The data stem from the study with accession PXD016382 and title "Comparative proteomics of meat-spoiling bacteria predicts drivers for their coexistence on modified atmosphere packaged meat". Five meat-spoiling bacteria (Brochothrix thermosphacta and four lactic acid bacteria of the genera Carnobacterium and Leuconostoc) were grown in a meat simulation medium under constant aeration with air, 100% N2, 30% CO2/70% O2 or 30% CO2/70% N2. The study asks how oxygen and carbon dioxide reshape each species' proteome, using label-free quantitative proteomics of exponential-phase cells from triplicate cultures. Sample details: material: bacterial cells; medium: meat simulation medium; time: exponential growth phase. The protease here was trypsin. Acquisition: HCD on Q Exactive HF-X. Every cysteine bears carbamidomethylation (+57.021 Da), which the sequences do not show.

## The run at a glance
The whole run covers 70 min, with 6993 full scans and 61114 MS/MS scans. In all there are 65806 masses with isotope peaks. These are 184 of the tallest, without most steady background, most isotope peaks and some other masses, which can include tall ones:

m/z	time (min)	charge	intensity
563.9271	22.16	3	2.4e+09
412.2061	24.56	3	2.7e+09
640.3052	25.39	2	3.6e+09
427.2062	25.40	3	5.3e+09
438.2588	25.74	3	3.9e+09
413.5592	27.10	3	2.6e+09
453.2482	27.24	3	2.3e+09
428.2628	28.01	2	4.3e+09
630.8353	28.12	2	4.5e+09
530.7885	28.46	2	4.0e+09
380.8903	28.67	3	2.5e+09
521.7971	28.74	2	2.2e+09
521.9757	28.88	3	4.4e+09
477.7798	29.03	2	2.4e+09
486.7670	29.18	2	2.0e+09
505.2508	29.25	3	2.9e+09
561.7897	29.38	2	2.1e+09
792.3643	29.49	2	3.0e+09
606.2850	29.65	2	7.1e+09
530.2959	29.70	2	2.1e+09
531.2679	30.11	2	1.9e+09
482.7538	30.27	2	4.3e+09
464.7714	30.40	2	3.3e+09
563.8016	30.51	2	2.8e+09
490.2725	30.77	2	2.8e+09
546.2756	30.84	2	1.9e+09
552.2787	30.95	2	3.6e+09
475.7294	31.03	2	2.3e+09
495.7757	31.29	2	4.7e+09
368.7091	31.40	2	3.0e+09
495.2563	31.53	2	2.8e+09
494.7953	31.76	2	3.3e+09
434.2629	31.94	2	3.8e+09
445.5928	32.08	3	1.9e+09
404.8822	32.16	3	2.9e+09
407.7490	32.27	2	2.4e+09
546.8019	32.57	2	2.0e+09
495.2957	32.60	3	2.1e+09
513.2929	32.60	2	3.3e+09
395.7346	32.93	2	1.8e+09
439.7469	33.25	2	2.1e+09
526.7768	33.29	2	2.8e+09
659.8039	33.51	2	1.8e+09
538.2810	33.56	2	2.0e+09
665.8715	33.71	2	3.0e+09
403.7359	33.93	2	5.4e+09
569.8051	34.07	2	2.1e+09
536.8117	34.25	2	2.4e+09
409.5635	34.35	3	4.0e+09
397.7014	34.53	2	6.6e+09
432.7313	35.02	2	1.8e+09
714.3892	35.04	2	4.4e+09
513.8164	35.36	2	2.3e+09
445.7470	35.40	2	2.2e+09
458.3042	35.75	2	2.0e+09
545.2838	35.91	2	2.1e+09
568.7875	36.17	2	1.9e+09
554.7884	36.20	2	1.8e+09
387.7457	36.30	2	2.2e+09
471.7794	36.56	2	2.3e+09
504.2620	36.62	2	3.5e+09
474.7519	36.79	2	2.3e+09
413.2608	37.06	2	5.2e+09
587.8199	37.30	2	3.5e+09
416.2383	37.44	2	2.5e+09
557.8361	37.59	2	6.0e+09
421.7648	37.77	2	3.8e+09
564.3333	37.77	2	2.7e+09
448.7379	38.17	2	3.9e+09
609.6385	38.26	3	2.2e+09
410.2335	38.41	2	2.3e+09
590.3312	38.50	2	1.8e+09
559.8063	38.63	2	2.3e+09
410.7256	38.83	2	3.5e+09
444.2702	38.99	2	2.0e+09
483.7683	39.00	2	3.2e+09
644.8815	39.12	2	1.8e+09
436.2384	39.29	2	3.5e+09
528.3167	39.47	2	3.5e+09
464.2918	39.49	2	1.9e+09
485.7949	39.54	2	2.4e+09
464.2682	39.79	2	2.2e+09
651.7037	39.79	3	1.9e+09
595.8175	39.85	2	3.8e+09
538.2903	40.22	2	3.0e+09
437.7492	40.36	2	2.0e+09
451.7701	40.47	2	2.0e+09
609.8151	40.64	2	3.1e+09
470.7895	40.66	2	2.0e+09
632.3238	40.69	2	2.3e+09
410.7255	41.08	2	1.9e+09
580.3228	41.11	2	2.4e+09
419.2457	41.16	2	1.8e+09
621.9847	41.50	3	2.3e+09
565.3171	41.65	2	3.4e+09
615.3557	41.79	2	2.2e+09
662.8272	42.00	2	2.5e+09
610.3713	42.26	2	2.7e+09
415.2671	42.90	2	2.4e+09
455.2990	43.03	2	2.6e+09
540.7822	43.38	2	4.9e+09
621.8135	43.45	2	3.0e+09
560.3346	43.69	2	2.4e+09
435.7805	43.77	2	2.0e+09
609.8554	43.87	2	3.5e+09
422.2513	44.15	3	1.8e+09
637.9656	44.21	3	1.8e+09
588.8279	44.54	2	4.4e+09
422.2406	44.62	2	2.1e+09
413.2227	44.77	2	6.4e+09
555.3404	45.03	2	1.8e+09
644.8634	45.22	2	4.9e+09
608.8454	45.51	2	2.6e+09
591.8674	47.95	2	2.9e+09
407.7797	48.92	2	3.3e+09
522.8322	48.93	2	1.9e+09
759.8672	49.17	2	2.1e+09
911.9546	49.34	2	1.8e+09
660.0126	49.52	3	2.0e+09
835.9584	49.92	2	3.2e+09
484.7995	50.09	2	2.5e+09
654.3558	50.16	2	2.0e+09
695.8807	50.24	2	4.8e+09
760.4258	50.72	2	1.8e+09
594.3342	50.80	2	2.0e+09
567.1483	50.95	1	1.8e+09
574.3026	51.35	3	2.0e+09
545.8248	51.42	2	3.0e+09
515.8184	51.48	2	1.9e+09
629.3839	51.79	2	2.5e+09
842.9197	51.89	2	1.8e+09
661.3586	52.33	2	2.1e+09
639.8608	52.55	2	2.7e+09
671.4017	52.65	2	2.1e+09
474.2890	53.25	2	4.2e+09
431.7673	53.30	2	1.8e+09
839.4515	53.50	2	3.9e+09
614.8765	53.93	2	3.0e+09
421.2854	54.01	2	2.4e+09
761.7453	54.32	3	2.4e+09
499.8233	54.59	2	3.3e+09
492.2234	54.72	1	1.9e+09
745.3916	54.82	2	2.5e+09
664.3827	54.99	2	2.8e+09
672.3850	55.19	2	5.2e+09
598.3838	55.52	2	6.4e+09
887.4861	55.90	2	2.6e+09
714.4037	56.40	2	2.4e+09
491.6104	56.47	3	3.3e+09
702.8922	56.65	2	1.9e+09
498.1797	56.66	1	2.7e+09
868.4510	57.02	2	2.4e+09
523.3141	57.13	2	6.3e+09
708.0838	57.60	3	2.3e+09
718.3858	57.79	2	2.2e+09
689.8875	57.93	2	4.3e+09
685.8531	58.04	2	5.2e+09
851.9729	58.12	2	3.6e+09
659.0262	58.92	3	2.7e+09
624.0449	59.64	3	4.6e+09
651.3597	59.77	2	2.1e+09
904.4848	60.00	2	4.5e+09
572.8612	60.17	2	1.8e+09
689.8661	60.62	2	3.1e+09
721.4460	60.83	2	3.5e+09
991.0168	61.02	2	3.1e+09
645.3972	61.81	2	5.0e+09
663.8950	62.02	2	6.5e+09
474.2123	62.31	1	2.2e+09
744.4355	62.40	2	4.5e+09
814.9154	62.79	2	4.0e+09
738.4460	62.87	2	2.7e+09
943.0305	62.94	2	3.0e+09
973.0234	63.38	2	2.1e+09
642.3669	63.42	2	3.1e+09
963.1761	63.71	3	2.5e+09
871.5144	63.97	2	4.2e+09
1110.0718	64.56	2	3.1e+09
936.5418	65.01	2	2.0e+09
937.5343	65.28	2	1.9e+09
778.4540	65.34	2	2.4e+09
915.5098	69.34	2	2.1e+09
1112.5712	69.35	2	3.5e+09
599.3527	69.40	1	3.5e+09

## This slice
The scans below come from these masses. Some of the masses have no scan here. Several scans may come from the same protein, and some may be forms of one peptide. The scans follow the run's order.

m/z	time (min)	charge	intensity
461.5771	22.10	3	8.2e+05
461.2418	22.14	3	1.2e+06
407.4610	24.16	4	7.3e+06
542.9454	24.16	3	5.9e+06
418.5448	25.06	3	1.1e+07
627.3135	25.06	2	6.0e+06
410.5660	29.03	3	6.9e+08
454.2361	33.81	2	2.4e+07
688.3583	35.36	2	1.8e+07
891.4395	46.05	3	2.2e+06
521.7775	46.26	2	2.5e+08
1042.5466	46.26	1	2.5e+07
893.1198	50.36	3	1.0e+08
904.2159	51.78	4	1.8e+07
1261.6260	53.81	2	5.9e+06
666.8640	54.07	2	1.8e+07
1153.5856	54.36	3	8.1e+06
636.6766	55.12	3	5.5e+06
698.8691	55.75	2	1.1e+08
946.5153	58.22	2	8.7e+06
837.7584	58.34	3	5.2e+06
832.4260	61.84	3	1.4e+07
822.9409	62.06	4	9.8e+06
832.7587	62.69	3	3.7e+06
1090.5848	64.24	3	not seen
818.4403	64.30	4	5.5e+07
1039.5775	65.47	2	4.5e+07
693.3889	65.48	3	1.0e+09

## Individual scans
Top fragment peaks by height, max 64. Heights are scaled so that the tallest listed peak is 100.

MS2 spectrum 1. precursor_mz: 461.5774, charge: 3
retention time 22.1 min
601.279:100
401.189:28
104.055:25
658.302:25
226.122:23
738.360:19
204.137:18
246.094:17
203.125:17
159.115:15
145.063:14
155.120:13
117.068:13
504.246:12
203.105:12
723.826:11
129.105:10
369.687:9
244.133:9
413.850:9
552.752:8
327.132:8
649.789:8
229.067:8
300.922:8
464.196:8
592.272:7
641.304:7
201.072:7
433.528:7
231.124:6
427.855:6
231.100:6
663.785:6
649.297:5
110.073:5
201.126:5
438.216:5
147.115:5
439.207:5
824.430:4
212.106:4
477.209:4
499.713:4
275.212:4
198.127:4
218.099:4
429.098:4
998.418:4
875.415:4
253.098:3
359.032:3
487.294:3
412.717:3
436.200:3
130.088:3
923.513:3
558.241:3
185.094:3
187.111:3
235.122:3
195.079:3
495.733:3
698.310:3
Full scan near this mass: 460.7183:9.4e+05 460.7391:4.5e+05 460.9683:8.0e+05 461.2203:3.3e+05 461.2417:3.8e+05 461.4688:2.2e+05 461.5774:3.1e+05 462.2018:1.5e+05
Match: TEEVVAEHPDKK via the M+1 peak
Certainty: 0.80
Not ruled out: none close
Labelled peaks: 147.115 = y1 | 275.212 = y2 | 487.294 = y4 | 824.430 = y7 | 412.717 = y7++ | 923.513 = y8 | 231.100 = b2 | 129.105 = y1-H2O | 130.088 = y1-NH3 | 187.111 = y3-NH3++ | 439.207 = b8-H2O++ | 203.105 = a2 | 110.073 = H immonium

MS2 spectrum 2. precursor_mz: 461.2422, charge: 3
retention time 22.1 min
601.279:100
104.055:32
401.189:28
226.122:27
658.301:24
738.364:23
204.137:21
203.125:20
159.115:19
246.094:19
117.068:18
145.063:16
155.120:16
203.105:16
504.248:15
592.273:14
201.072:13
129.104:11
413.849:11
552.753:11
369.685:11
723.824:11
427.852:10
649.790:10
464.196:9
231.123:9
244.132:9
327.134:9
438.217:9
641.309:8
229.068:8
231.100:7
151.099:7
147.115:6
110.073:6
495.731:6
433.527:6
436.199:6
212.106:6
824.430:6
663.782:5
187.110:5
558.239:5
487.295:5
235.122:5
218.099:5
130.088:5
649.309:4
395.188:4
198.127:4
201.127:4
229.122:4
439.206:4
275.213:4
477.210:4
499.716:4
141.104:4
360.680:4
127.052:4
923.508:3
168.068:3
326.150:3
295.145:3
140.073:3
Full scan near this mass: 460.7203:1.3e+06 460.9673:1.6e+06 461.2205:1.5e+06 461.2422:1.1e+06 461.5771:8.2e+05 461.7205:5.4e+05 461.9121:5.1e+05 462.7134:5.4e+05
Match: TEEVVAEHPDKK
Certainty: 0.90
Not ruled out: none close
Labelled peaks: 147.115 = y1 | 275.213 = y2 | 487.295 = y4 | 923.508 = y8 | 231.100 = b2 | 129.104 = y1-H2O | 130.088 = y1-NH3 | 187.110 = y3-NH3++ | 203.105 = a2 | 110.073 = H immonium

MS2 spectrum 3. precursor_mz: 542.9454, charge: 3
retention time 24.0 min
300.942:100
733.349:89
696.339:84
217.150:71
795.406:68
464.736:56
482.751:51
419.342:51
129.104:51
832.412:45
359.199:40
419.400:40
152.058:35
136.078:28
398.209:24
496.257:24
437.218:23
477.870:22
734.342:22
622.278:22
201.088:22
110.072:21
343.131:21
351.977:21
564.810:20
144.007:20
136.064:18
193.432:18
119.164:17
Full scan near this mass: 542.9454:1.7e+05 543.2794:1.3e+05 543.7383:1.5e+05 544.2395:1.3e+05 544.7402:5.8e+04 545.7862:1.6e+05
Match: TGSKTEEVVAEHPDK
Certainty: 0.90
Not ruled out: none close
Labelled peaks: 359.199 = y3 | 496.257 = y4 | 696.339 = y6 | 795.406 = y7 | 398.209 = y7++ | 733.349 = b7 | 832.412 = b8 | 129.104 = y1-H2O | 437.218 = internal VAEH | 110.072 = H immonium

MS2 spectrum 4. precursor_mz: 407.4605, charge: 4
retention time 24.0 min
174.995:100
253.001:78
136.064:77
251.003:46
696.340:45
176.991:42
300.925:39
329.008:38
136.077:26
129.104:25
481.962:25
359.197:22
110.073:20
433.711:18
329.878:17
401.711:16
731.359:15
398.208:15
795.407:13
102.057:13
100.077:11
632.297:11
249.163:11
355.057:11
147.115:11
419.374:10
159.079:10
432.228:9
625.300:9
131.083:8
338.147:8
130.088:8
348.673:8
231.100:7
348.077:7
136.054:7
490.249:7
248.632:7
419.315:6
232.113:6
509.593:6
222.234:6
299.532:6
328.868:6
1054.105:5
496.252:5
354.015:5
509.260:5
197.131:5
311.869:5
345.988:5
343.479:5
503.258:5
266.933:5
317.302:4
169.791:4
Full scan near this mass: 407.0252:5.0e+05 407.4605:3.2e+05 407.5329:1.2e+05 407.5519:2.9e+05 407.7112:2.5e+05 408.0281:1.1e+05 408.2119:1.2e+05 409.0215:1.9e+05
The same neutral mass as scan 3, in a different charge state and at about the same time. Recurring here: scan 3's y3, y4, y6, y7 and y7++.
Match: TGSKTEEVVAEHPDK
Certainty: 0.99
Not ruled out: none close
Labelled peaks: 147.115 = y1 | 359.197 = y3 | 496.252 = y4 | 248.632 = y4++ | 625.300 = y5 | 696.340 = y6 | 348.673 = y6++ | 795.407 = y7 | 398.208 = y7++ | 490.249 = y13+++ | 509.260 = y14+++ | 159.079 = b2 | 129.104 = y1-H2O | 130.088 = y1-NH3 | 503.258 = y9-H2O++ | 131.083 = a2 | 338.147 = internal AEH | 102.057 = E immonium | 110.073 = H immonium | 509.593 = y14+++ 13C

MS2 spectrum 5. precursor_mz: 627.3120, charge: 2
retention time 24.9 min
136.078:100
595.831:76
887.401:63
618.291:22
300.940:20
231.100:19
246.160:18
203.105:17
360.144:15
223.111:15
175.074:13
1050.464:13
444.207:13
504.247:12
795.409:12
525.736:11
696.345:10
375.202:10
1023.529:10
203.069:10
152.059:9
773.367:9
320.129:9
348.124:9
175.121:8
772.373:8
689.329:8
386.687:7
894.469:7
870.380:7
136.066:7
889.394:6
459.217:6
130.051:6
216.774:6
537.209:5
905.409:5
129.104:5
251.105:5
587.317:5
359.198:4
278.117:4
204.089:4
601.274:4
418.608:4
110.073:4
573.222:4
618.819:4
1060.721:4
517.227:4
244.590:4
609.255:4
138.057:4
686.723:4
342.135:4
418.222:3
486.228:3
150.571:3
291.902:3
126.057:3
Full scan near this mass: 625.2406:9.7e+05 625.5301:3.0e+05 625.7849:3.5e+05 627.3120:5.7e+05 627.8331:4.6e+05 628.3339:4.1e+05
Compared with scan 2, this peptide measures about 128.10 Da lighter. Recurring here: that scan's b2. Shifted by that mass: scan 2's y4 to 359.198 (y3 here), y8 to 795.409 (y7 here).
Match: TEEVVAEHPDK
Certainty: 0.99
Not ruled out: none close
Labelled peaks: 359.198 = y3 | 696.345 = y6 | 795.409 = y7 | 894.469 = y8 | 1023.529 = y9 | 231.100 = b2 | 360.144 = b3 | 459.217 = b4 | 129.104 = y1-H2O | 342.135 = b3-H2O | 203.105 = a2 | 110.073 = H immonium

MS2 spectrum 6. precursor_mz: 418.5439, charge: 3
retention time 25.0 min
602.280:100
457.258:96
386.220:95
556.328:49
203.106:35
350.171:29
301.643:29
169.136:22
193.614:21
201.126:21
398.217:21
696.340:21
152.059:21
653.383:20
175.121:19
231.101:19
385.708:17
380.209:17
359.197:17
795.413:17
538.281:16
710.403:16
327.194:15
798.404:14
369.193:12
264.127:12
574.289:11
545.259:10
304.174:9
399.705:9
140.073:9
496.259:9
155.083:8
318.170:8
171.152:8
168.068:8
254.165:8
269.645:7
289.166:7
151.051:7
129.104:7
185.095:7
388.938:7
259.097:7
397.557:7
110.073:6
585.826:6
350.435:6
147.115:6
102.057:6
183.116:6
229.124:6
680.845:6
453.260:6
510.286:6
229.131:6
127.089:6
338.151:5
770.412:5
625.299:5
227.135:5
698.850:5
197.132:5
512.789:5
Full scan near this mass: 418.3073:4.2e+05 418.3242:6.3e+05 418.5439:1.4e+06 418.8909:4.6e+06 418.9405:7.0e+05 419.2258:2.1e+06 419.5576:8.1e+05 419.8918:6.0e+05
The same neutral mass as scan 5, in a different charge state and at about the same time. Shared peaks include scan 5's b2, y3, y6 and y7.
Match: TEEVVAEHPDK
Certainty: 0.90
Not ruled out: none close
Labelled peaks: 147.115 = y1 | 359.197 = y3 | 496.259 = y4 | 625.299 = y5 | 696.340 = y6 | 795.413 = y7 | 231.101 = b2 | 129.104 = y1-H2O | 545.259 = b10-H2O++ | 203.106 = a2 | 102.057 = E immonium | 110.073 = H immonium
Apparently also in the isolation window: RPGSM[Oxidation]GPVAPNR (3+, m/z 418.89): 175.121 = y1 | 254.165 = b2 | 289.166 = y2 | 386.220 = y3 | 457.258 = y4 | 556.328 = y5 | 602.280 = b6 | 653.383 = y6 | 710.403 = y7 | 798.404 = b8

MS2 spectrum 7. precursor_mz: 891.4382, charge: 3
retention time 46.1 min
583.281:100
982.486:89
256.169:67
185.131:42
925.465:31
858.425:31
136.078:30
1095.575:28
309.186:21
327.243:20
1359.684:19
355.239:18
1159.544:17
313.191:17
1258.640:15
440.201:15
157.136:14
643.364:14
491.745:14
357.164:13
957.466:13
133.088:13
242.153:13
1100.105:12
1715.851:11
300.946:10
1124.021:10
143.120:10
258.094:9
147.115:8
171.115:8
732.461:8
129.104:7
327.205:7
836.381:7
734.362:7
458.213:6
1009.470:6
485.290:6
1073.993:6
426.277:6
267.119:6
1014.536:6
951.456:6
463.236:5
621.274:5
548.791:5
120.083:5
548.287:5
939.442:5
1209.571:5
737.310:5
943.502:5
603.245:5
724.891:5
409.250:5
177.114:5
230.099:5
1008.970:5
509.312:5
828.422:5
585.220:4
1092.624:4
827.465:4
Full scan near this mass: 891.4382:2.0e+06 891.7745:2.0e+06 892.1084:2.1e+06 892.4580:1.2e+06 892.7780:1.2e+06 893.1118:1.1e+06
Match: IAAVATEDGEPCVTYIGPN[Ammonia-loss]GAGHYVK
Certainty: 0.70
Not ruled out: none close
Labelled peaks: 147.115 = y1 | 409.250 = y3 | 925.465 = y9 | 463.236 = y9++ | 982.486 = y10 | 491.745 = y10++ | 1095.575 = y11 | 548.287 = y11++ | 1258.640 = y12 | 1359.684 = y13 | 1715.851 = y16 | 858.425 = y16++ | 951.456 = y18++ | 1008.970 = y19++ | 1124.021 = y21++ | 1159.544 = y22++ | 185.131 = b2 | 256.169 = b3 | 355.239 = b4 | 426.277 = b5 | 828.422 = b9 | 957.466 = b10 | 129.104 = y1-H2O | 509.312 = b6-H2O | 157.136 = a2 | 327.243 = a4 | 143.120 = internal AV-CO | 171.115 = internal AV | 230.099 = internal PC-CO | 242.153 = internal AAV | 258.094 = internal PC | 313.191 = internal AAVA | 357.164 = internal PCV | 458.213 = internal PCVT | 621.274 = internal PCVTY | 734.362 = internal PCVTYI | 136.078 = Y immonium | 548.791 = y11++ 13C | 1009.470 = y19++ 13C

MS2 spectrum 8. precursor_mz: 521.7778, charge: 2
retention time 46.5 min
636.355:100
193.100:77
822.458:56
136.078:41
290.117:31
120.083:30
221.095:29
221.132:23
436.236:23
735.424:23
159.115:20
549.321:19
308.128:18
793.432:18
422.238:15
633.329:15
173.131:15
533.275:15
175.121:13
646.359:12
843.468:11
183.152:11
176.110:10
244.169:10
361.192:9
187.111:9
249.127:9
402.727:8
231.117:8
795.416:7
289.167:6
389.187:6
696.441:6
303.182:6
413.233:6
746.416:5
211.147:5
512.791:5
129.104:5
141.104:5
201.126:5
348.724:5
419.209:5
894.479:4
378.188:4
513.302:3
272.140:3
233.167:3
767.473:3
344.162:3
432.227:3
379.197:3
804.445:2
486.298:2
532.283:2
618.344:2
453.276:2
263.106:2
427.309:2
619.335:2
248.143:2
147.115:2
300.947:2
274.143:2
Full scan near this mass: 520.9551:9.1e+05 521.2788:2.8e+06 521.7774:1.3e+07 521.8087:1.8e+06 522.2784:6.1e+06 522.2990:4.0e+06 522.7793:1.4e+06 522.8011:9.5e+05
Match: GYSVSIFNR
Certainty: 0.99
Not ruled out: none close
Labelled peaks: 175.121 = y1 | 289.167 = y2 | 436.236 = y3 | 549.321 = y4 | 636.355 = y5 | 735.424 = y6 | 822.458 = y7 | 221.095 = b2 | 308.128 = b3 | 272.140 = y2-NH3 | 419.209 = y3-NH3 | 618.344 = y5-H2O | 804.445 = y7-H2O | 402.727 = y7-H2O++ | 290.117 = b3-H2O | 389.187 = b4-H2O | 193.100 = a2 | 159.115 = internal SV-CO | 173.131 = internal SI-CO | 187.111 = internal SV | 201.126 = internal SI | 274.143 = internal SVS | 120.083 = F immonium | 136.078 = Y immonium

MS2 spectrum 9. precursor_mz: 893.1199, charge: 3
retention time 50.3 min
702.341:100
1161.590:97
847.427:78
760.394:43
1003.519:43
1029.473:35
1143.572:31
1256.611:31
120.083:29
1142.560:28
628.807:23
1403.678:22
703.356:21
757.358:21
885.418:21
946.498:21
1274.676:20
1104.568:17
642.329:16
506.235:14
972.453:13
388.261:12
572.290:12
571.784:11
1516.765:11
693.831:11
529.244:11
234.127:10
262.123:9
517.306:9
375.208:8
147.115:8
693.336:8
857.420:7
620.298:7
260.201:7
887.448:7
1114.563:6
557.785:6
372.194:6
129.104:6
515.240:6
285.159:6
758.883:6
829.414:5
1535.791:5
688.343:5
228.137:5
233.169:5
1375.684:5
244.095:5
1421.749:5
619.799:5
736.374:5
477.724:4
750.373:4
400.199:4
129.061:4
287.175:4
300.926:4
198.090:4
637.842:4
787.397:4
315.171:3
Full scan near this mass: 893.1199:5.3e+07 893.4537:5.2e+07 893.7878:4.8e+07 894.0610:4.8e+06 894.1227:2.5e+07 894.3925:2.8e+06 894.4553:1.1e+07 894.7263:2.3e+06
Match: RNEELDQSGINFIGTGVSGGEEGALK
Certainty: 0.99
Not ruled out: none close
Labelled peaks: 147.115 = y1 | 260.201 = y2 | 388.261 = y4 | 517.306 = y5 | 760.394 = y8 | 847.427 = y9 | 946.498 = y10 | 1003.519 = y11 | 1104.568 = y12 | 1161.590 = y13 | 1274.676 = y14 | 637.842 = y14++ | 1421.749 = y15 | 1535.791 = y16 | 400.199 = b3 | 529.244 = b4 | 642.329 = b5 | 757.358 = b6 | 885.418 = b7 | 972.453 = b8 | 1029.473 = b9 | 515.240 = b9++ | 1142.560 = b10 | 571.784 = b10++ | 1256.611 = b11 | 628.807 = b11++ | 1403.678 = b12 | 702.341 = b12++ | 1516.765 = b13 | 758.883 = b13++ | 787.397 = b14++ | 129.104 = y1-H2O | 829.414 = y9-H2O | 1143.572 = y13-H2O | 572.290 = y13-H2O++ | 477.724 = b8-H2O++ | 506.235 = b9-H2O++ | 619.799 = b11-H2O++ | 620.298 = b11-NH3++ | 693.336 = b12-H2O++ | 693.831 = b12-NH3++ | 750.373 = b13-NH3++ | 857.420 = b16-H2O++ | 1114.563 = a10 | 1375.684 = a12 | 887.448 = precursor-NH3+++ | 228.137 = internal IN | 234.127 = internal NF-CO | 244.095 = internal NE | 262.123 = internal NF | 285.159 = internal GIN | 315.171 = internal GTGV | 372.194 = internal SGIN | 375.208 = internal INF | 120.083 = F immonium

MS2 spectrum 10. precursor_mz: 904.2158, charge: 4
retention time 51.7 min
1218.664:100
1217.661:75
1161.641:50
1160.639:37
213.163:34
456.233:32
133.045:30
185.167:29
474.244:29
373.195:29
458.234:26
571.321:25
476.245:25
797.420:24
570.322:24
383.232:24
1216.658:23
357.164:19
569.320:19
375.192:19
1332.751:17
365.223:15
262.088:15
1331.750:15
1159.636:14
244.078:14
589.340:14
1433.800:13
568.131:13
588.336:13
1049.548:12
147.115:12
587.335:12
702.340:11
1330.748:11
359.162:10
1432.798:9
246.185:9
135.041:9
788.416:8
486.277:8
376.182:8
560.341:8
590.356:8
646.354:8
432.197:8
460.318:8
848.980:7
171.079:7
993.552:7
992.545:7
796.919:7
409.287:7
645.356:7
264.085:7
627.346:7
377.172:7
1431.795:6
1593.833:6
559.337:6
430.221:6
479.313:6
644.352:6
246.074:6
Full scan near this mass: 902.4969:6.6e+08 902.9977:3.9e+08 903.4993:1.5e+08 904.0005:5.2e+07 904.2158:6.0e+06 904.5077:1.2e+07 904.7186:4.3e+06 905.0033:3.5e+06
Match: RNEELDQSGINFIGTGVSGGEEGALKGPAIMPGGQK
Certainty: 0.60
Not ruled out: none close
Labelled peaks: 147.115 = y1 | 486.277 = y5 | 1049.548 = y23++ | 702.340 = b12++

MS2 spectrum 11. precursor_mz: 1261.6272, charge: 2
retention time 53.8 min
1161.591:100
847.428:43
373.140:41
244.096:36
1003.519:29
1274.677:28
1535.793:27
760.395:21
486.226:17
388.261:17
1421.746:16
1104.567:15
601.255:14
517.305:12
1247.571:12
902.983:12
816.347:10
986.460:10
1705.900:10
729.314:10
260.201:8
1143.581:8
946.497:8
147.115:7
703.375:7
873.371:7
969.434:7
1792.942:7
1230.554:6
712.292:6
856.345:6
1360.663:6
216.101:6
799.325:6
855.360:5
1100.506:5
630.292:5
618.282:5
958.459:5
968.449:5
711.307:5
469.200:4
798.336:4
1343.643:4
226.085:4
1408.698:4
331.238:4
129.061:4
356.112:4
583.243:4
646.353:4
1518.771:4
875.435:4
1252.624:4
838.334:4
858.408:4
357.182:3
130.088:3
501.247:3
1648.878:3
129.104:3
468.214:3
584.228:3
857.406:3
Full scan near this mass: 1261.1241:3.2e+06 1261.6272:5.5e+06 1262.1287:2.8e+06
Match: NEELDQSGINFIGTGVSGGEEGALK via the M+1 peak
Certainty: 0.99
Not ruled out: none close
Labelled peaks: 147.115 = y1 | 260.201 = y2 | 331.238 = y3 | 388.261 = y4 | 517.305 = y5 | 646.353 = y6 | 703.375 = y7 | 760.395 = y8 | 847.428 = y9 | 946.497 = y10 | 1003.519 = y11 | 1104.567 = y12 | 1161.591 = y13 | 1274.677 = y14 | 1421.746 = y15 | 1535.793 = y16 | 1648.878 = y17 | 1705.900 = y18 | 1792.942 = y19 | 244.096 = b2 | 373.140 = b3 | 486.226 = b4 | 601.255 = b5 | 729.314 = b6 | 816.347 = b7 | 873.371 = b8 | 986.460 = b9 | 1100.506 = b10 | 1247.571 = b11 | 1360.663 = b12 | 129.104 = y1-H2O | 130.088 = y1-NH3 | 1143.581 = y13-H2O | 1518.771 = y16-NH3 | 226.085 = b2-H2O | 356.112 = b3-NH3 | 468.214 = b4-H2O | 469.200 = b4-NH3 | 583.243 = b5-H2O | 584.228 = b5-NH3 | 711.307 = b6-H2O | 712.292 = b6-NH3 | 798.336 = b7-H2O | 799.325 = b7-NH3 | 855.360 = b8-H2O | 856.345 = b8-NH3 | 968.449 = b9-H2O | 969.434 = b9-NH3 | 1230.554 = b11-NH3 | 216.101 = a2 | 958.459 = a9 | 357.182 = internal LDQ

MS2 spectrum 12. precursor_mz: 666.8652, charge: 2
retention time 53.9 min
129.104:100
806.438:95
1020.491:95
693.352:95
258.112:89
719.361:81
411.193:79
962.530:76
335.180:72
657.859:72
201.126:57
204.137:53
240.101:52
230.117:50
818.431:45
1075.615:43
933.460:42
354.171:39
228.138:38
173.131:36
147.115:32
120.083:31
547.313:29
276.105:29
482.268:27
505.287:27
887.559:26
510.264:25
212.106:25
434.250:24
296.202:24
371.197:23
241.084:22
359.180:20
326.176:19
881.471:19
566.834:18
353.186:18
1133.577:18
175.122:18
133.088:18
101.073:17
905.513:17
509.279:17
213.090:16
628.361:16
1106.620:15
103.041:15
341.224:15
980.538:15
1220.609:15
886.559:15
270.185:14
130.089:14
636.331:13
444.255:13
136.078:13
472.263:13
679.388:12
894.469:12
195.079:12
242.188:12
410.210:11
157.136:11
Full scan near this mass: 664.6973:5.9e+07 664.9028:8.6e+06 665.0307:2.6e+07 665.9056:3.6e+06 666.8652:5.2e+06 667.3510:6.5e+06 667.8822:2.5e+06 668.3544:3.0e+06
Match: QEIGVIGMAVMGK
Certainty: 0.99
Not ruled out: none close
Labelled peaks: 147.115 = y1 | 204.137 = y2 | 335.180 = y3 | 434.250 = y4 | 505.287 = y5 | 636.331 = y6 | 693.352 = y7 | 806.438 = y8 | 905.513 = y9 | 962.530 = y10 | 1075.615 = y11 | 258.112 = b2 | 371.197 = b3 | 129.104 = y1-H2O | 130.089 = y1-NH3 | 240.101 = b2-H2O | 241.084 = b2-NH3 | 353.186 = b3-H2O | 354.171 = b3-NH3 | 410.210 = b4-H2O | 411.193 = b4-NH3 | 509.279 = b5-H2O | 510.264 = b5-NH3 | 679.388 = b7-H2O | 881.471 = b9-H2O | 980.538 = b10-H2O | 101.073 = a1 | 230.117 = a2 | 657.859 = precursor-H2O++ | 270.185 = internal IGV | 359.180 = internal GMAV
Apparently also in the isolation window: LSISDVGDMIQR (2+, m/z 667.36): 175.122 = y1 | 201.126 = b2 | 547.313 = y4 | 719.361 = y6 | 818.431 = y7 | 933.460 = y8 | 1020.491 = y9 | 1133.577 = y10 | 1220.609 = y11

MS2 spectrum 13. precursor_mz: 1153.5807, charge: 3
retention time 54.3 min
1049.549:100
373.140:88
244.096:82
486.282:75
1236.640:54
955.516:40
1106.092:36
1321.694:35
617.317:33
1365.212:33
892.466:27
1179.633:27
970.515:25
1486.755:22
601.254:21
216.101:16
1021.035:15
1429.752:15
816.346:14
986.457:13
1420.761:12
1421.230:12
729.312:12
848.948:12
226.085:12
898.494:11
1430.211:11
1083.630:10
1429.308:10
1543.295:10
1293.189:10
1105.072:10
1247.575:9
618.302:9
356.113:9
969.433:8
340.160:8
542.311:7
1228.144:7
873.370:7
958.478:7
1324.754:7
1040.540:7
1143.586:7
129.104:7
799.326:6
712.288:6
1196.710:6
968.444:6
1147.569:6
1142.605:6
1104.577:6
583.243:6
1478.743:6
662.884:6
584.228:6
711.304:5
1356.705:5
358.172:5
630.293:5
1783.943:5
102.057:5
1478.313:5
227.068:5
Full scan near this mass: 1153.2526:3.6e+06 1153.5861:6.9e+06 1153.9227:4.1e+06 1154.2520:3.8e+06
Match: NEELDQSGINFIGTGVSGGEEGALKGPAIMPGGQK via the M+1 peak
Certainty: 0.99
Not ruled out: none close
Labelled peaks: 617.317 = y6 | 898.494 = y9 | 955.516 = y10 | 542.311 = y11++ | 1196.710 = y12 | 1324.754 = y14 | 662.884 = y14++ | 848.948 = y18++ | 1783.943 = y19 | 892.466 = y19++ | 970.515 = y21++ | 1021.035 = y22++ | 1049.549 = y23++ | 1106.092 = y24++ | 1179.633 = y25++ | 1236.640 = y26++ | 1293.189 = y27++ | 1321.694 = y28++ | 1365.212 = y29++ | 1486.755 = y31++ | 1543.295 = y32++ | 244.096 = b2 | 373.140 = b3 | 601.254 = b5 | 729.312 = b6 | 816.346 = b7 | 873.370 = b8 | 986.457 = b9 | 1247.575 = b11 | 1421.230 = b29++ | 129.104 = y1-H2O | 1040.540 = y23-H2O++ | 1228.144 = y26-NH3++ | 1356.705 = y29-NH3++ | 226.085 = b2-H2O | 227.068 = b2-NH3 | 356.113 = b3-NH3 | 583.243 = b5-H2O | 584.228 = b5-NH3 | 711.304 = b6-H2O | 712.288 = b6-NH3 | 799.326 = b7-NH3 | 968.444 = b9-H2O | 969.433 = b9-NH3 | 216.101 = a2 | 1147.569 = precursor-NH3+++ | 102.057 = E immonium

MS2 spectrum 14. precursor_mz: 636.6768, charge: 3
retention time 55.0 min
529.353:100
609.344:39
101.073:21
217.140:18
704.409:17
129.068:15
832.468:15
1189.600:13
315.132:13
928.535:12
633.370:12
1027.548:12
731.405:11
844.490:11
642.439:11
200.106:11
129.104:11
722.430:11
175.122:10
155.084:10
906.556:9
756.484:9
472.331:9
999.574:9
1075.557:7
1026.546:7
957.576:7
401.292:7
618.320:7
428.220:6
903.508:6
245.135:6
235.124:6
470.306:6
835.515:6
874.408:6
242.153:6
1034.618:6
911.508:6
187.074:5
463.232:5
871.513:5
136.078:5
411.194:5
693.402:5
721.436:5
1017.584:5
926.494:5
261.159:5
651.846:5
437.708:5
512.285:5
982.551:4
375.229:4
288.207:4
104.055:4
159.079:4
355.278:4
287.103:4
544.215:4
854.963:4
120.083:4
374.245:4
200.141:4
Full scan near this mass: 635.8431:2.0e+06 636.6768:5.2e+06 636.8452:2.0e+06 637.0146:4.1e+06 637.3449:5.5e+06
Match: AGAPTDM[Oxidation]TIQALLPHLDK
Certainty: 0.99
Not ruled out: none close
Labelled peaks: 375.229 = y3 | 512.285 = y4 | 609.344 = y5 | 722.430 = y6 | 835.515 = y7 | 906.556 = y8 | 1034.618 = y9 | 854.963 = y15++ | 129.068 = b2 | 200.106 = b3 | 874.408 = b9 | 129.104 = y1-H2O | 1017.584 = y9-NH3 | 101.073 = a2 | 104.055 = M immonium
Apparently also in the isolation window: DAQLLLEDIGGK (2+, m/z 636.35): 187.074 = b2 | 261.159 = y3 | 315.132 = b3 | 374.245 = y4 | 428.220 = b4 | 618.320 = y6 | 731.405 = y7 | 844.490 = y8 | 957.576 = y9

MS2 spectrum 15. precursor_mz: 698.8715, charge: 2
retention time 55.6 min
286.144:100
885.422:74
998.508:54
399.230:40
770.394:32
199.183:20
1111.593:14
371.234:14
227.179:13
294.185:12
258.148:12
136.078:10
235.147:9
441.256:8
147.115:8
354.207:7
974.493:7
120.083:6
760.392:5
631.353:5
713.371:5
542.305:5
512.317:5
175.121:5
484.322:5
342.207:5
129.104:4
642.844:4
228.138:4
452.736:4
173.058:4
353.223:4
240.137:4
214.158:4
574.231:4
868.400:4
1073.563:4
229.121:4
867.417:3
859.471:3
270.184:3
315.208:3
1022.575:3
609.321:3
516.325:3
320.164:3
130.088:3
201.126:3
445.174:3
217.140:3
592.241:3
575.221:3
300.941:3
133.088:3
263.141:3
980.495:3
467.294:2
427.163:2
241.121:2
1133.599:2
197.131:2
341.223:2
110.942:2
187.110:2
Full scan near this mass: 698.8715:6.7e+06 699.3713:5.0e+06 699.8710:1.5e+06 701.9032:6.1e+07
Match: GDILIDGGNTFFK
Certainty: 0.99
Not ruled out: none close
Labelled peaks: 147.115 = y1 | 294.185 = y2 | 441.256 = y3 | 542.305 = y4 | 713.371 = y6 | 770.394 = y7 | 885.422 = y8 | 998.508 = y9 | 1111.593 = y10 | 173.058 = b2 | 286.144 = b3 | 399.230 = b4 | 512.317 = b5 | 129.104 = y1-H2O | 130.088 = y1-NH3 | 867.417 = y8-H2O | 868.400 = y8-NH3 | 980.495 = y9-H2O | 258.148 = a3 | 371.234 = a4 | 484.322 = a5 | 199.183 = internal IL-CO | 201.126 = internal DI-CO | 227.179 = internal IL | 229.121 = internal DI | 342.207 = internal DIL | 120.083 = F immonium

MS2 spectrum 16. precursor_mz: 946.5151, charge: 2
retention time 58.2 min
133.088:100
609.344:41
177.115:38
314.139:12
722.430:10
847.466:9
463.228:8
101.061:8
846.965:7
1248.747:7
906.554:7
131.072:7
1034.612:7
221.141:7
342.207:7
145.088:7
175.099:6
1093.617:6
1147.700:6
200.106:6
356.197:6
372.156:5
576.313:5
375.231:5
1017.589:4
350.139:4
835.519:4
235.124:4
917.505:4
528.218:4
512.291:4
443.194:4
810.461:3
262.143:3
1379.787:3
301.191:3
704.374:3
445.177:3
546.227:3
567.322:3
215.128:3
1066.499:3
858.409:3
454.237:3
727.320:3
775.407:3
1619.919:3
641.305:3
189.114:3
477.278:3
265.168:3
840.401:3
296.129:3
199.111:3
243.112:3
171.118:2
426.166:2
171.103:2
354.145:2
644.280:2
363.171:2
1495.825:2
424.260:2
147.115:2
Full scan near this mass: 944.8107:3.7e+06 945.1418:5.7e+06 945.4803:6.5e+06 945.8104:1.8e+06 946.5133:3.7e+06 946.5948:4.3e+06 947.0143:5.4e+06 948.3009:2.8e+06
Compared with scan 14, this peptide measures about 15.99 Da lighter. The peaks in common include scan 14's b3, y3, y4, y5, y6, y7, y8 and y9. Shifted by that mass, divided by the ion's charge: that scan's b9 to 858.409, y15++ to 846.965.
Match: AGAPTDMTIQALLPHLDK
Certainty: 0.99
Not ruled out: none close
Labelled peaks: 147.115 = y1 | 262.143 = y2 | 375.231 = y3 | 512.291 = y4 | 609.344 = y5 | 722.430 = y6 | 835.519 = y7 | 906.554 = y8 | 1034.612 = y9 | 1147.700 = y10 | 1248.747 = y11 | 1379.787 = y12 | 846.965 = y15++ | 200.106 = b3 | 644.280 = b7 | 858.409 = b9 | 1017.589 = y9-NH3 | 727.320 = b8-H2O | 840.401 = b9-H2O | 296.129 = internal PTD-H2O | 314.139 = internal PTD | 546.227 = internal PTDMT | 847.466 = y15++ 13C

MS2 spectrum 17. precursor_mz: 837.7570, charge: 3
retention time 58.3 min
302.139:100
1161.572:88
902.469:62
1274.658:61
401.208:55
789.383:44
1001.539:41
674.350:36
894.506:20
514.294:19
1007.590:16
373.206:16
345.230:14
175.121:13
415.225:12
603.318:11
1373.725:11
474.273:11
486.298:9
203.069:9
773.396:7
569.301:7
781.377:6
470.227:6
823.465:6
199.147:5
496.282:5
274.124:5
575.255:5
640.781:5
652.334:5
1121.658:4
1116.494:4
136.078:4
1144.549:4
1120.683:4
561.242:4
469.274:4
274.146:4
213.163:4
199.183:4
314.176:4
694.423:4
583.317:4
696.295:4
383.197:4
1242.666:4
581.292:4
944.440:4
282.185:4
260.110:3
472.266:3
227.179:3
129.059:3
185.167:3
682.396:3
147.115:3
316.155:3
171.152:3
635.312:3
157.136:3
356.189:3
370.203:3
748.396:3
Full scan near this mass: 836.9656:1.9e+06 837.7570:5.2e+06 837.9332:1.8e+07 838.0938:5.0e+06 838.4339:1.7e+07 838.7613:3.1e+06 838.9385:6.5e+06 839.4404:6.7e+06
Match: MVHNGIEYGDM[Oxidation]QLIAESYALLK
Certainty: 0.90
Not ruled out: none close
Labelled peaks: 147.115 = y1 | 694.423 = y6 | 823.465 = y7 | 894.506 = y8 | 1007.590 = y9 | 1120.683 = y10 | 652.334 = b6 | 781.377 = b7 | 944.440 = b8 | 1116.494 = b10 | 696.295 = b12++ | 635.312 = b6-NH3 | 136.078 = Y immonium
Apparently also in the isolation window: SDVVLCVLDAEEGIR (2+, m/z 837.93): 175.121 = y1 | 203.069 = b2 | 302.139 = b3 | 345.230 = y3 | 401.208 = b4 | 474.273 = y4 | 514.294 = b5 | 603.318 = y5 | 773.396 = b7 | 789.383 = y7 | 902.469 = y8 | 1001.539 = y9 | 1161.572 = y10 | 1274.658 = y11 | 1373.725 = y12

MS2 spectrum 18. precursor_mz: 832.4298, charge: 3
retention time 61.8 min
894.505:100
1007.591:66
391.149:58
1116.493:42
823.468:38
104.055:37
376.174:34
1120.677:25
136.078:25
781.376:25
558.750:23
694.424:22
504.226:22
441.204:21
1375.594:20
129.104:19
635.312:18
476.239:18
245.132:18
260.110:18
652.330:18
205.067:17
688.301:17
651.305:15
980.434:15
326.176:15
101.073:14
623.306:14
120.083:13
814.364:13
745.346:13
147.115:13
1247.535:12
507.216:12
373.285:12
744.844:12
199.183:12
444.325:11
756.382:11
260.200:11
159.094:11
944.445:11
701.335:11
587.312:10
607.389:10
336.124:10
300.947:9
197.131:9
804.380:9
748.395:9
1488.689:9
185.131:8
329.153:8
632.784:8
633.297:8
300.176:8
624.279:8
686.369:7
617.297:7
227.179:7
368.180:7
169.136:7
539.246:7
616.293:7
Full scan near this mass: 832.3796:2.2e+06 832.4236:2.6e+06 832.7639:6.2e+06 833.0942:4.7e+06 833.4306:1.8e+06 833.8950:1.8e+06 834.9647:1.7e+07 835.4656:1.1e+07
Relative to scan 17, the neutral mass is about 15.98 Da lighter. Shared peaks include scan 17's b8, b10, y1, y6, y7, y8, y9 and y10. Moved by the same mass, divided by the ion's charge: scan 17's b12++ to 688.301.
Match: MVHNGIEYGDMQLIAESYALLK
Certainty: 0.99
Not ruled out: none close
Labelled peaks: 147.115 = y1 | 260.200 = y2 | 373.285 = y3 | 444.325 = y4 | 607.389 = y5 | 694.424 = y6 | 823.468 = y7 | 894.505 = y8 | 1007.591 = y9 | 1120.677 = y10 | 368.180 = b3 | 539.246 = b5 | 652.330 = b6 | 781.376 = b7 | 944.445 = b8 | 1116.493 = b10 | 558.750 = b10++ | 1247.535 = b11 | 1375.594 = b12 | 688.301 = b12++ | 1488.689 = b13 | 744.844 = b13++ | 129.104 = y1-H2O | 635.312 = b6-NH3 | 185.131 = internal IA | 199.183 = internal LI-CO | 227.179 = internal LI | 260.110 = internal MQ | 336.124 = internal YGD | 101.073 = Q immonium | 104.055 = M immonium | 136.078 = Y immonium | 745.346 = b13++ 13C

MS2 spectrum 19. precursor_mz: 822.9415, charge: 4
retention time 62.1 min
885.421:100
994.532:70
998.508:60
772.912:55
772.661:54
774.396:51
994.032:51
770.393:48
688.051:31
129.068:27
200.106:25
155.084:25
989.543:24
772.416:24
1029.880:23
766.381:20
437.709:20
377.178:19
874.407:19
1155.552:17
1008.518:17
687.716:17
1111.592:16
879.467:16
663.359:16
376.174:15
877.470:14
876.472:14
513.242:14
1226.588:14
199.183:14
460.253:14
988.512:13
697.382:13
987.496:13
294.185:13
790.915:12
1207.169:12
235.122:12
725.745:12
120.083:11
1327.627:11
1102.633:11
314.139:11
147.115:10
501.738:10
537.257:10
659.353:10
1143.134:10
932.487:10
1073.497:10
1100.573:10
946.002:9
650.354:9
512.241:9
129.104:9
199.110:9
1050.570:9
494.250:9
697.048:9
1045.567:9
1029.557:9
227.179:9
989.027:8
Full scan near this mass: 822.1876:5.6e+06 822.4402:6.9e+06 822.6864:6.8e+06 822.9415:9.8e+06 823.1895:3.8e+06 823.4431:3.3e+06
Match: AGAPTDM[Oxidation]TIQALLPHLDKGDILIDGGNTFFK via the M+3 peak
Certainty: 0.90
Not ruled out: none close
Labelled peaks: 147.115 = y1 | 294.185 = y2 | 770.393 = y7 | 885.421 = y8 | 998.508 = y9 | 1111.592 = y10 | 994.032 = y18++ | 1050.570 = y19++ | 1029.557 = y28+++ | 772.416 = y28++++ | 129.068 = b2 | 200.106 = b3 | 513.242 = b6 | 874.407 = b9 | 877.470 = b26+++ | 129.104 = y1-H2O | 314.139 = internal PTD | 120.083 = F immonium | 772.661 = y28++++ 13C | 772.912 = y28++++ 13C2 | 994.532 = y18++ 13C

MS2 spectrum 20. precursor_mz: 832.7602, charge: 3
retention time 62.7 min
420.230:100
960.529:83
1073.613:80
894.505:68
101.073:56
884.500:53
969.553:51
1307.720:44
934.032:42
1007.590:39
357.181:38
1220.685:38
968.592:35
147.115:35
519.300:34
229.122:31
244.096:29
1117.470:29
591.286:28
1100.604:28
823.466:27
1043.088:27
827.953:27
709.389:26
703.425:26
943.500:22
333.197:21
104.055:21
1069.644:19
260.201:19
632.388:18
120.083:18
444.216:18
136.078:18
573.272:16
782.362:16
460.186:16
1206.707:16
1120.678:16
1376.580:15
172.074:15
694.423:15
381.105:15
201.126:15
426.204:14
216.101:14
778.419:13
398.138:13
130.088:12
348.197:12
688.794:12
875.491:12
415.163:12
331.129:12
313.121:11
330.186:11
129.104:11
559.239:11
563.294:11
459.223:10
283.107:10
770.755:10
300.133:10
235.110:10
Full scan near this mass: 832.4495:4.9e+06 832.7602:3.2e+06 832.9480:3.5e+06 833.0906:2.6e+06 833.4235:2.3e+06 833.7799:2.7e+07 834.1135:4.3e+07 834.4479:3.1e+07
Relative to scan 18, this peptide measures about 0.99 Da heavier. The peaks in common include that scan's y1, y2, y6, y7, y8, y9 and y10. Moved by the same mass, divided by the ion's charge: scan 18's b7 to 782.362, b10 to 1117.470, b10++ to 559.239, b12 to 1376.580, b12++ to 688.794.
Match: MVHN[Deamidated]GIEYGDMQLIAESYALLK
Certainty: 0.80
Not ruled out: none close
Labelled peaks: 147.115 = y1 | 260.201 = y2 | 694.423 = y6 | 823.466 = y7 | 894.505 = y8 | 1007.590 = y9 | 1120.678 = y10 | 782.362 = b7 | 1117.470 = b10 | 559.239 = b10++ | 1376.580 = b12 | 688.794 = b12++ | 129.104 = y1-H2O | 130.088 = y1-NH3 | 348.197 = internal YAL | 101.073 = Q immonium | 104.055 = M immonium | 136.078 = Y immonium

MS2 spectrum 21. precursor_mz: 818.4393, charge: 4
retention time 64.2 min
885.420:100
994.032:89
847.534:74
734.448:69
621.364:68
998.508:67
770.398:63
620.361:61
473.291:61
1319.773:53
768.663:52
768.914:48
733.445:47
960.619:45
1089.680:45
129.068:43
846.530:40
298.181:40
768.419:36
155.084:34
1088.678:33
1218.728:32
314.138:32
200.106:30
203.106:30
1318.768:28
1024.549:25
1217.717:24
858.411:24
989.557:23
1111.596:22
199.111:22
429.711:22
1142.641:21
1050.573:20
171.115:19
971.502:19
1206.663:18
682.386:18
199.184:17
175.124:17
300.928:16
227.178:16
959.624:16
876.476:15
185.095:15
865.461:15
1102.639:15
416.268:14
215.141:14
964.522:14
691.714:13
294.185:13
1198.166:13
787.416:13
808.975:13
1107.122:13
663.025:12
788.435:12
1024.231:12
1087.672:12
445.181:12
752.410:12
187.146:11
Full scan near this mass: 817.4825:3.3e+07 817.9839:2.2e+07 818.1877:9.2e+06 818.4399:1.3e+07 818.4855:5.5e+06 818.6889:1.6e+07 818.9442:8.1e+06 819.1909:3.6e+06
Match: AGAPTDMTIQALLPHLDKGDILIDGGNTFFK via the M+1 peak
Certainty: 0.90
Not ruled out: none close
Labelled peaks: 294.185 = y2 | 770.398 = y7 | 885.420 = y8 | 998.508 = y9 | 1111.596 = y10 | 994.032 = y18++ | 663.025 = y18+++ | 1050.573 = y19++ | 1107.122 = y20++ | 1142.641 = y21++ | 1206.663 = y22++ | 768.419 = y28++++ | 129.068 = b2 | 200.106 = b3 | 858.411 = b9 | 1198.166 = y22-NH3++ | 314.138 = internal PTD | 445.181 = internal PTDM | 768.663 = y28++++ 13C | 768.914 = y28++++ 13C2

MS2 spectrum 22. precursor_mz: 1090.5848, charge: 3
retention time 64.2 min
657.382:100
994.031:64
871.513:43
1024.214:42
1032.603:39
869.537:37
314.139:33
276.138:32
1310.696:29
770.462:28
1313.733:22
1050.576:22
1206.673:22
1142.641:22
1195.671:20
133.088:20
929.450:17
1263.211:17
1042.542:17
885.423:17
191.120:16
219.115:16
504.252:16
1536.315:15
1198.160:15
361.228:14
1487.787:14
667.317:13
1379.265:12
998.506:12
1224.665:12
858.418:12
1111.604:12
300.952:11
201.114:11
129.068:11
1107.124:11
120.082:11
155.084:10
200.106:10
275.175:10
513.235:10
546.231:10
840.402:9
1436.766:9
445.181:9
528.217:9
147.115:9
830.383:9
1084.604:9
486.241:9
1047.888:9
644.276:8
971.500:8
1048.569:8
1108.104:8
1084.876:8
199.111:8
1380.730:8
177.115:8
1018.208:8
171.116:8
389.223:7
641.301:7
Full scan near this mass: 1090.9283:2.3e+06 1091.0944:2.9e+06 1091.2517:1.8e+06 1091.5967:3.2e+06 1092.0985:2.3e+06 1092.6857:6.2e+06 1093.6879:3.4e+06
Against scan 16, this peptide measures about 1377.72 Da heavier. Recurring here: that scan's b3, b7, b9 and y1.
Match: AGAPTDMTIQALLPHLDKGDILIDGGNTFFK
Certainty: 0.99
Not ruled out: none close
Labelled peaks: 147.115 = y1 | 885.423 = y8 | 998.506 = y9 | 1111.604 = y10 | 1224.665 = y11 | 994.031 = y18++ | 1050.576 = y19++ | 1107.124 = y20++ | 1142.641 = y21++ | 1206.673 = y22++ | 1263.211 = y23++ | 1313.733 = y24++ | 1379.265 = y25++ | 1436.766 = y26++ | 1024.214 = y28+++ | 129.068 = b2 | 200.106 = b3 | 513.235 = b6 | 644.276 = b7 | 858.418 = b9 | 1380.730 = b14 | 1198.160 = y22-NH3++ | 840.402 = b9-H2O | 314.139 = internal PTD | 445.181 = internal PTDM | 546.231 = internal PTDMT | 120.082 = F immonium

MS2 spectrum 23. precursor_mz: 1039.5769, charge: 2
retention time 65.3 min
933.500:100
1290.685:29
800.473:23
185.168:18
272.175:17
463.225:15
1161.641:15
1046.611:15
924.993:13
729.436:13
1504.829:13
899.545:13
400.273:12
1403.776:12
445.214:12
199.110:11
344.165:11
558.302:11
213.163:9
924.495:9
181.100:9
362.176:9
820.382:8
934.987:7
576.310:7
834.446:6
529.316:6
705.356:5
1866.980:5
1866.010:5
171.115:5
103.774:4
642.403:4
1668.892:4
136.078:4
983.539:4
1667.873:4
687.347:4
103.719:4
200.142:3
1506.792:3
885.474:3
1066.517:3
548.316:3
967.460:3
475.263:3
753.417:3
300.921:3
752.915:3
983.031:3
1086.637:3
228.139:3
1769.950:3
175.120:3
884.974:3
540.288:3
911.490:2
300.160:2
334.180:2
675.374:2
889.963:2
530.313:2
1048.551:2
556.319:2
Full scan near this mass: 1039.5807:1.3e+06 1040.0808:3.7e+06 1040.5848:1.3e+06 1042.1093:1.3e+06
Match: LVPTYTIEDFVASLEKPR
Certainty: 0.99
Not ruled out: none close
Labelled peaks: 175.120 = y1 | 272.175 = y2 | 400.273 = y3 | 529.316 = y4 | 642.403 = y5 | 729.436 = y6 | 800.473 = y7 | 899.545 = y8 | 1046.611 = y9 | 1161.641 = y10 | 1290.685 = y11 | 1403.776 = y12 | 1504.829 = y13 | 752.915 = y13++ | 1667.873 = y14 | 834.446 = y14++ | 884.974 = y15++ | 933.500 = y16++ | 983.031 = y17++ | 213.163 = b2 | 675.374 = b6 | 924.495 = y16-H2O++ | 924.993 = y16-NH3++ | 556.319 = b5-H2O | 185.168 = a2 | 171.115 = internal VA | 181.100 = internal PT-H2O | 199.110 = internal PT | 344.165 = internal PTY-H2O | 362.176 = internal PTY | 463.225 = internal PTYT | 576.310 = internal PTYTI | 705.356 = internal PTYTIE | 136.078 = Y immonium | 753.417 = y13++ 13C | 885.474 = y15++ 13C | 983.539 = y17++ 13C

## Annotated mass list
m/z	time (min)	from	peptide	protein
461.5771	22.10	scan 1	TEEVVAEHPDKK via the M+1 peak (uncertain)	6-phosphogluconate dehydrogenase, decarboxylating (A0A2R8A235), if the peptide is right
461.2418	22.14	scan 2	TEEVVAEHPDKK	6-phosphogluconate dehydrogenase, decarboxylating (A0A2R8A235)
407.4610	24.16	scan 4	TGSKTEEVVAEHPDK	6-phosphogluconate dehydrogenase, decarboxylating (A0A2R8A235)
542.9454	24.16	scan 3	TGSKTEEVVAEHPDK	6-phosphogluconate dehydrogenase, decarboxylating (A0A2R8A235)
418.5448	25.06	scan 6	TEEVVAEHPDK	6-phosphogluconate dehydrogenase, decarboxylating (A0A2R8A235)
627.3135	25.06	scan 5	TEEVVAEHPDK	6-phosphogluconate dehydrogenase, decarboxylating (A0A2R8A235)
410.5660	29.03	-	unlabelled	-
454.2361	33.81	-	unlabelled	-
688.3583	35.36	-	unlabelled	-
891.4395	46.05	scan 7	IAAVATEDGEPCVTYIGPN[Ammonia-loss]GAGHYVK (uncertain)	6-phosphogluconate dehydrogenase, decarboxylating (A0A2R8A235), if the peptide is right
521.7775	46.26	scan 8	GYSVSIFNR	6-phosphogluconate dehydrogenase, decarboxylating (A0A2R8A235)
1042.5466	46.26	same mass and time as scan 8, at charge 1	GYSVSIFNR	6-phosphogluconate dehydrogenase, decarboxylating (A0A2R8A235)
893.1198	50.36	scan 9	RNEELDQSGINFIGTGVSGGEEGALK	6-phosphogluconate dehydrogenase, decarboxylating (A0A2R8A235)
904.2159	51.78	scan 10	RNEELDQSGINFIGTGVSGGEEGALKGPAIMPGGQK (uncertain)	6-phosphogluconate dehydrogenase, decarboxylating (A0A2R8A235), if the peptide is right
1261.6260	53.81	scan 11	NEELDQSGINFIGTGVSGGEEGALK via the M+1 peak	6-phosphogluconate dehydrogenase, decarboxylating (A0A2R8A235)
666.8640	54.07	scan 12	QEIGVIGMAVMGK	6-phosphogluconate dehydrogenase, decarboxylating (A0A2R8A235)
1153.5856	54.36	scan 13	NEELDQSGINFIGTGVSGGEEGALKGPAIMPGGQK via the M+1 peak	6-phosphogluconate dehydrogenase, decarboxylating (A0A2R8A235)
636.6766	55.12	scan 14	AGAPTDM[Oxidation]TIQALLPHLDK	6-phosphogluconate dehydrogenase, decarboxylating (A0A2R8A235)
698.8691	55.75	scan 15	GDILIDGGNTFFK	6-phosphogluconate dehydrogenase, decarboxylating (A0A2R8A235)
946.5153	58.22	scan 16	AGAPTDMTIQALLPHLDK	6-phosphogluconate dehydrogenase, decarboxylating (A0A2R8A235)
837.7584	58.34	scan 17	MVHNGIEYGDM[Oxidation]QLIAESYALLK	6-phosphogluconate dehydrogenase, decarboxylating (A0A2R8A235)
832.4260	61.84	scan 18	MVHNGIEYGDMQLIAESYALLK	6-phosphogluconate dehydrogenase, decarboxylating (A0A2R8A235)
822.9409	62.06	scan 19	AGAPTDM[Oxidation]TIQALLPHLDKGDILIDGGNTFFK via the M+3 peak	6-phosphogluconate dehydrogenase, decarboxylating (A0A2R8A235)
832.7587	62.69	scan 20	MVHN[Deamidated]GIEYGDMQLIAESYALLK (uncertain)	6-phosphogluconate dehydrogenase, decarboxylating (A0A2R8A235), if the peptide is right
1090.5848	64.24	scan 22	AGAPTDMTIQALLPHLDKGDILIDGGNTFFK	6-phosphogluconate dehydrogenase, decarboxylating (A0A2R8A235)
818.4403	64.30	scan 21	AGAPTDMTIQALLPHLDKGDILIDGGNTFFK via the M+1 peak	6-phosphogluconate dehydrogenase, decarboxylating (A0A2R8A235)
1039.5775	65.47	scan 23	LVPTYTIEDFVASLEKPR	6-phosphogluconate dehydrogenase, decarboxylating (A0A2R8A235)
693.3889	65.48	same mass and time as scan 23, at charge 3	LVPTYTIEDFVASLEKPR	6-phosphogluconate dehydrogenase, decarboxylating (A0A2R8A235)

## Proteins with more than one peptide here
- Scans 2, 3, 4, 5, 6, 8, 9, 11, 12, 13, 14, 15, 16, 17, 18, 19, 21, 22 and 23: 13 peptides of 6-phosphogluconate dehydrogenase, decarboxylating (CKN69_12565, A0A2R8A235). These scans cover residues 4-16, 26-68, 76-106, 111-146 and 185-206 of its 475 residues. Scans 1, 7, 10 and 20 may belong here too.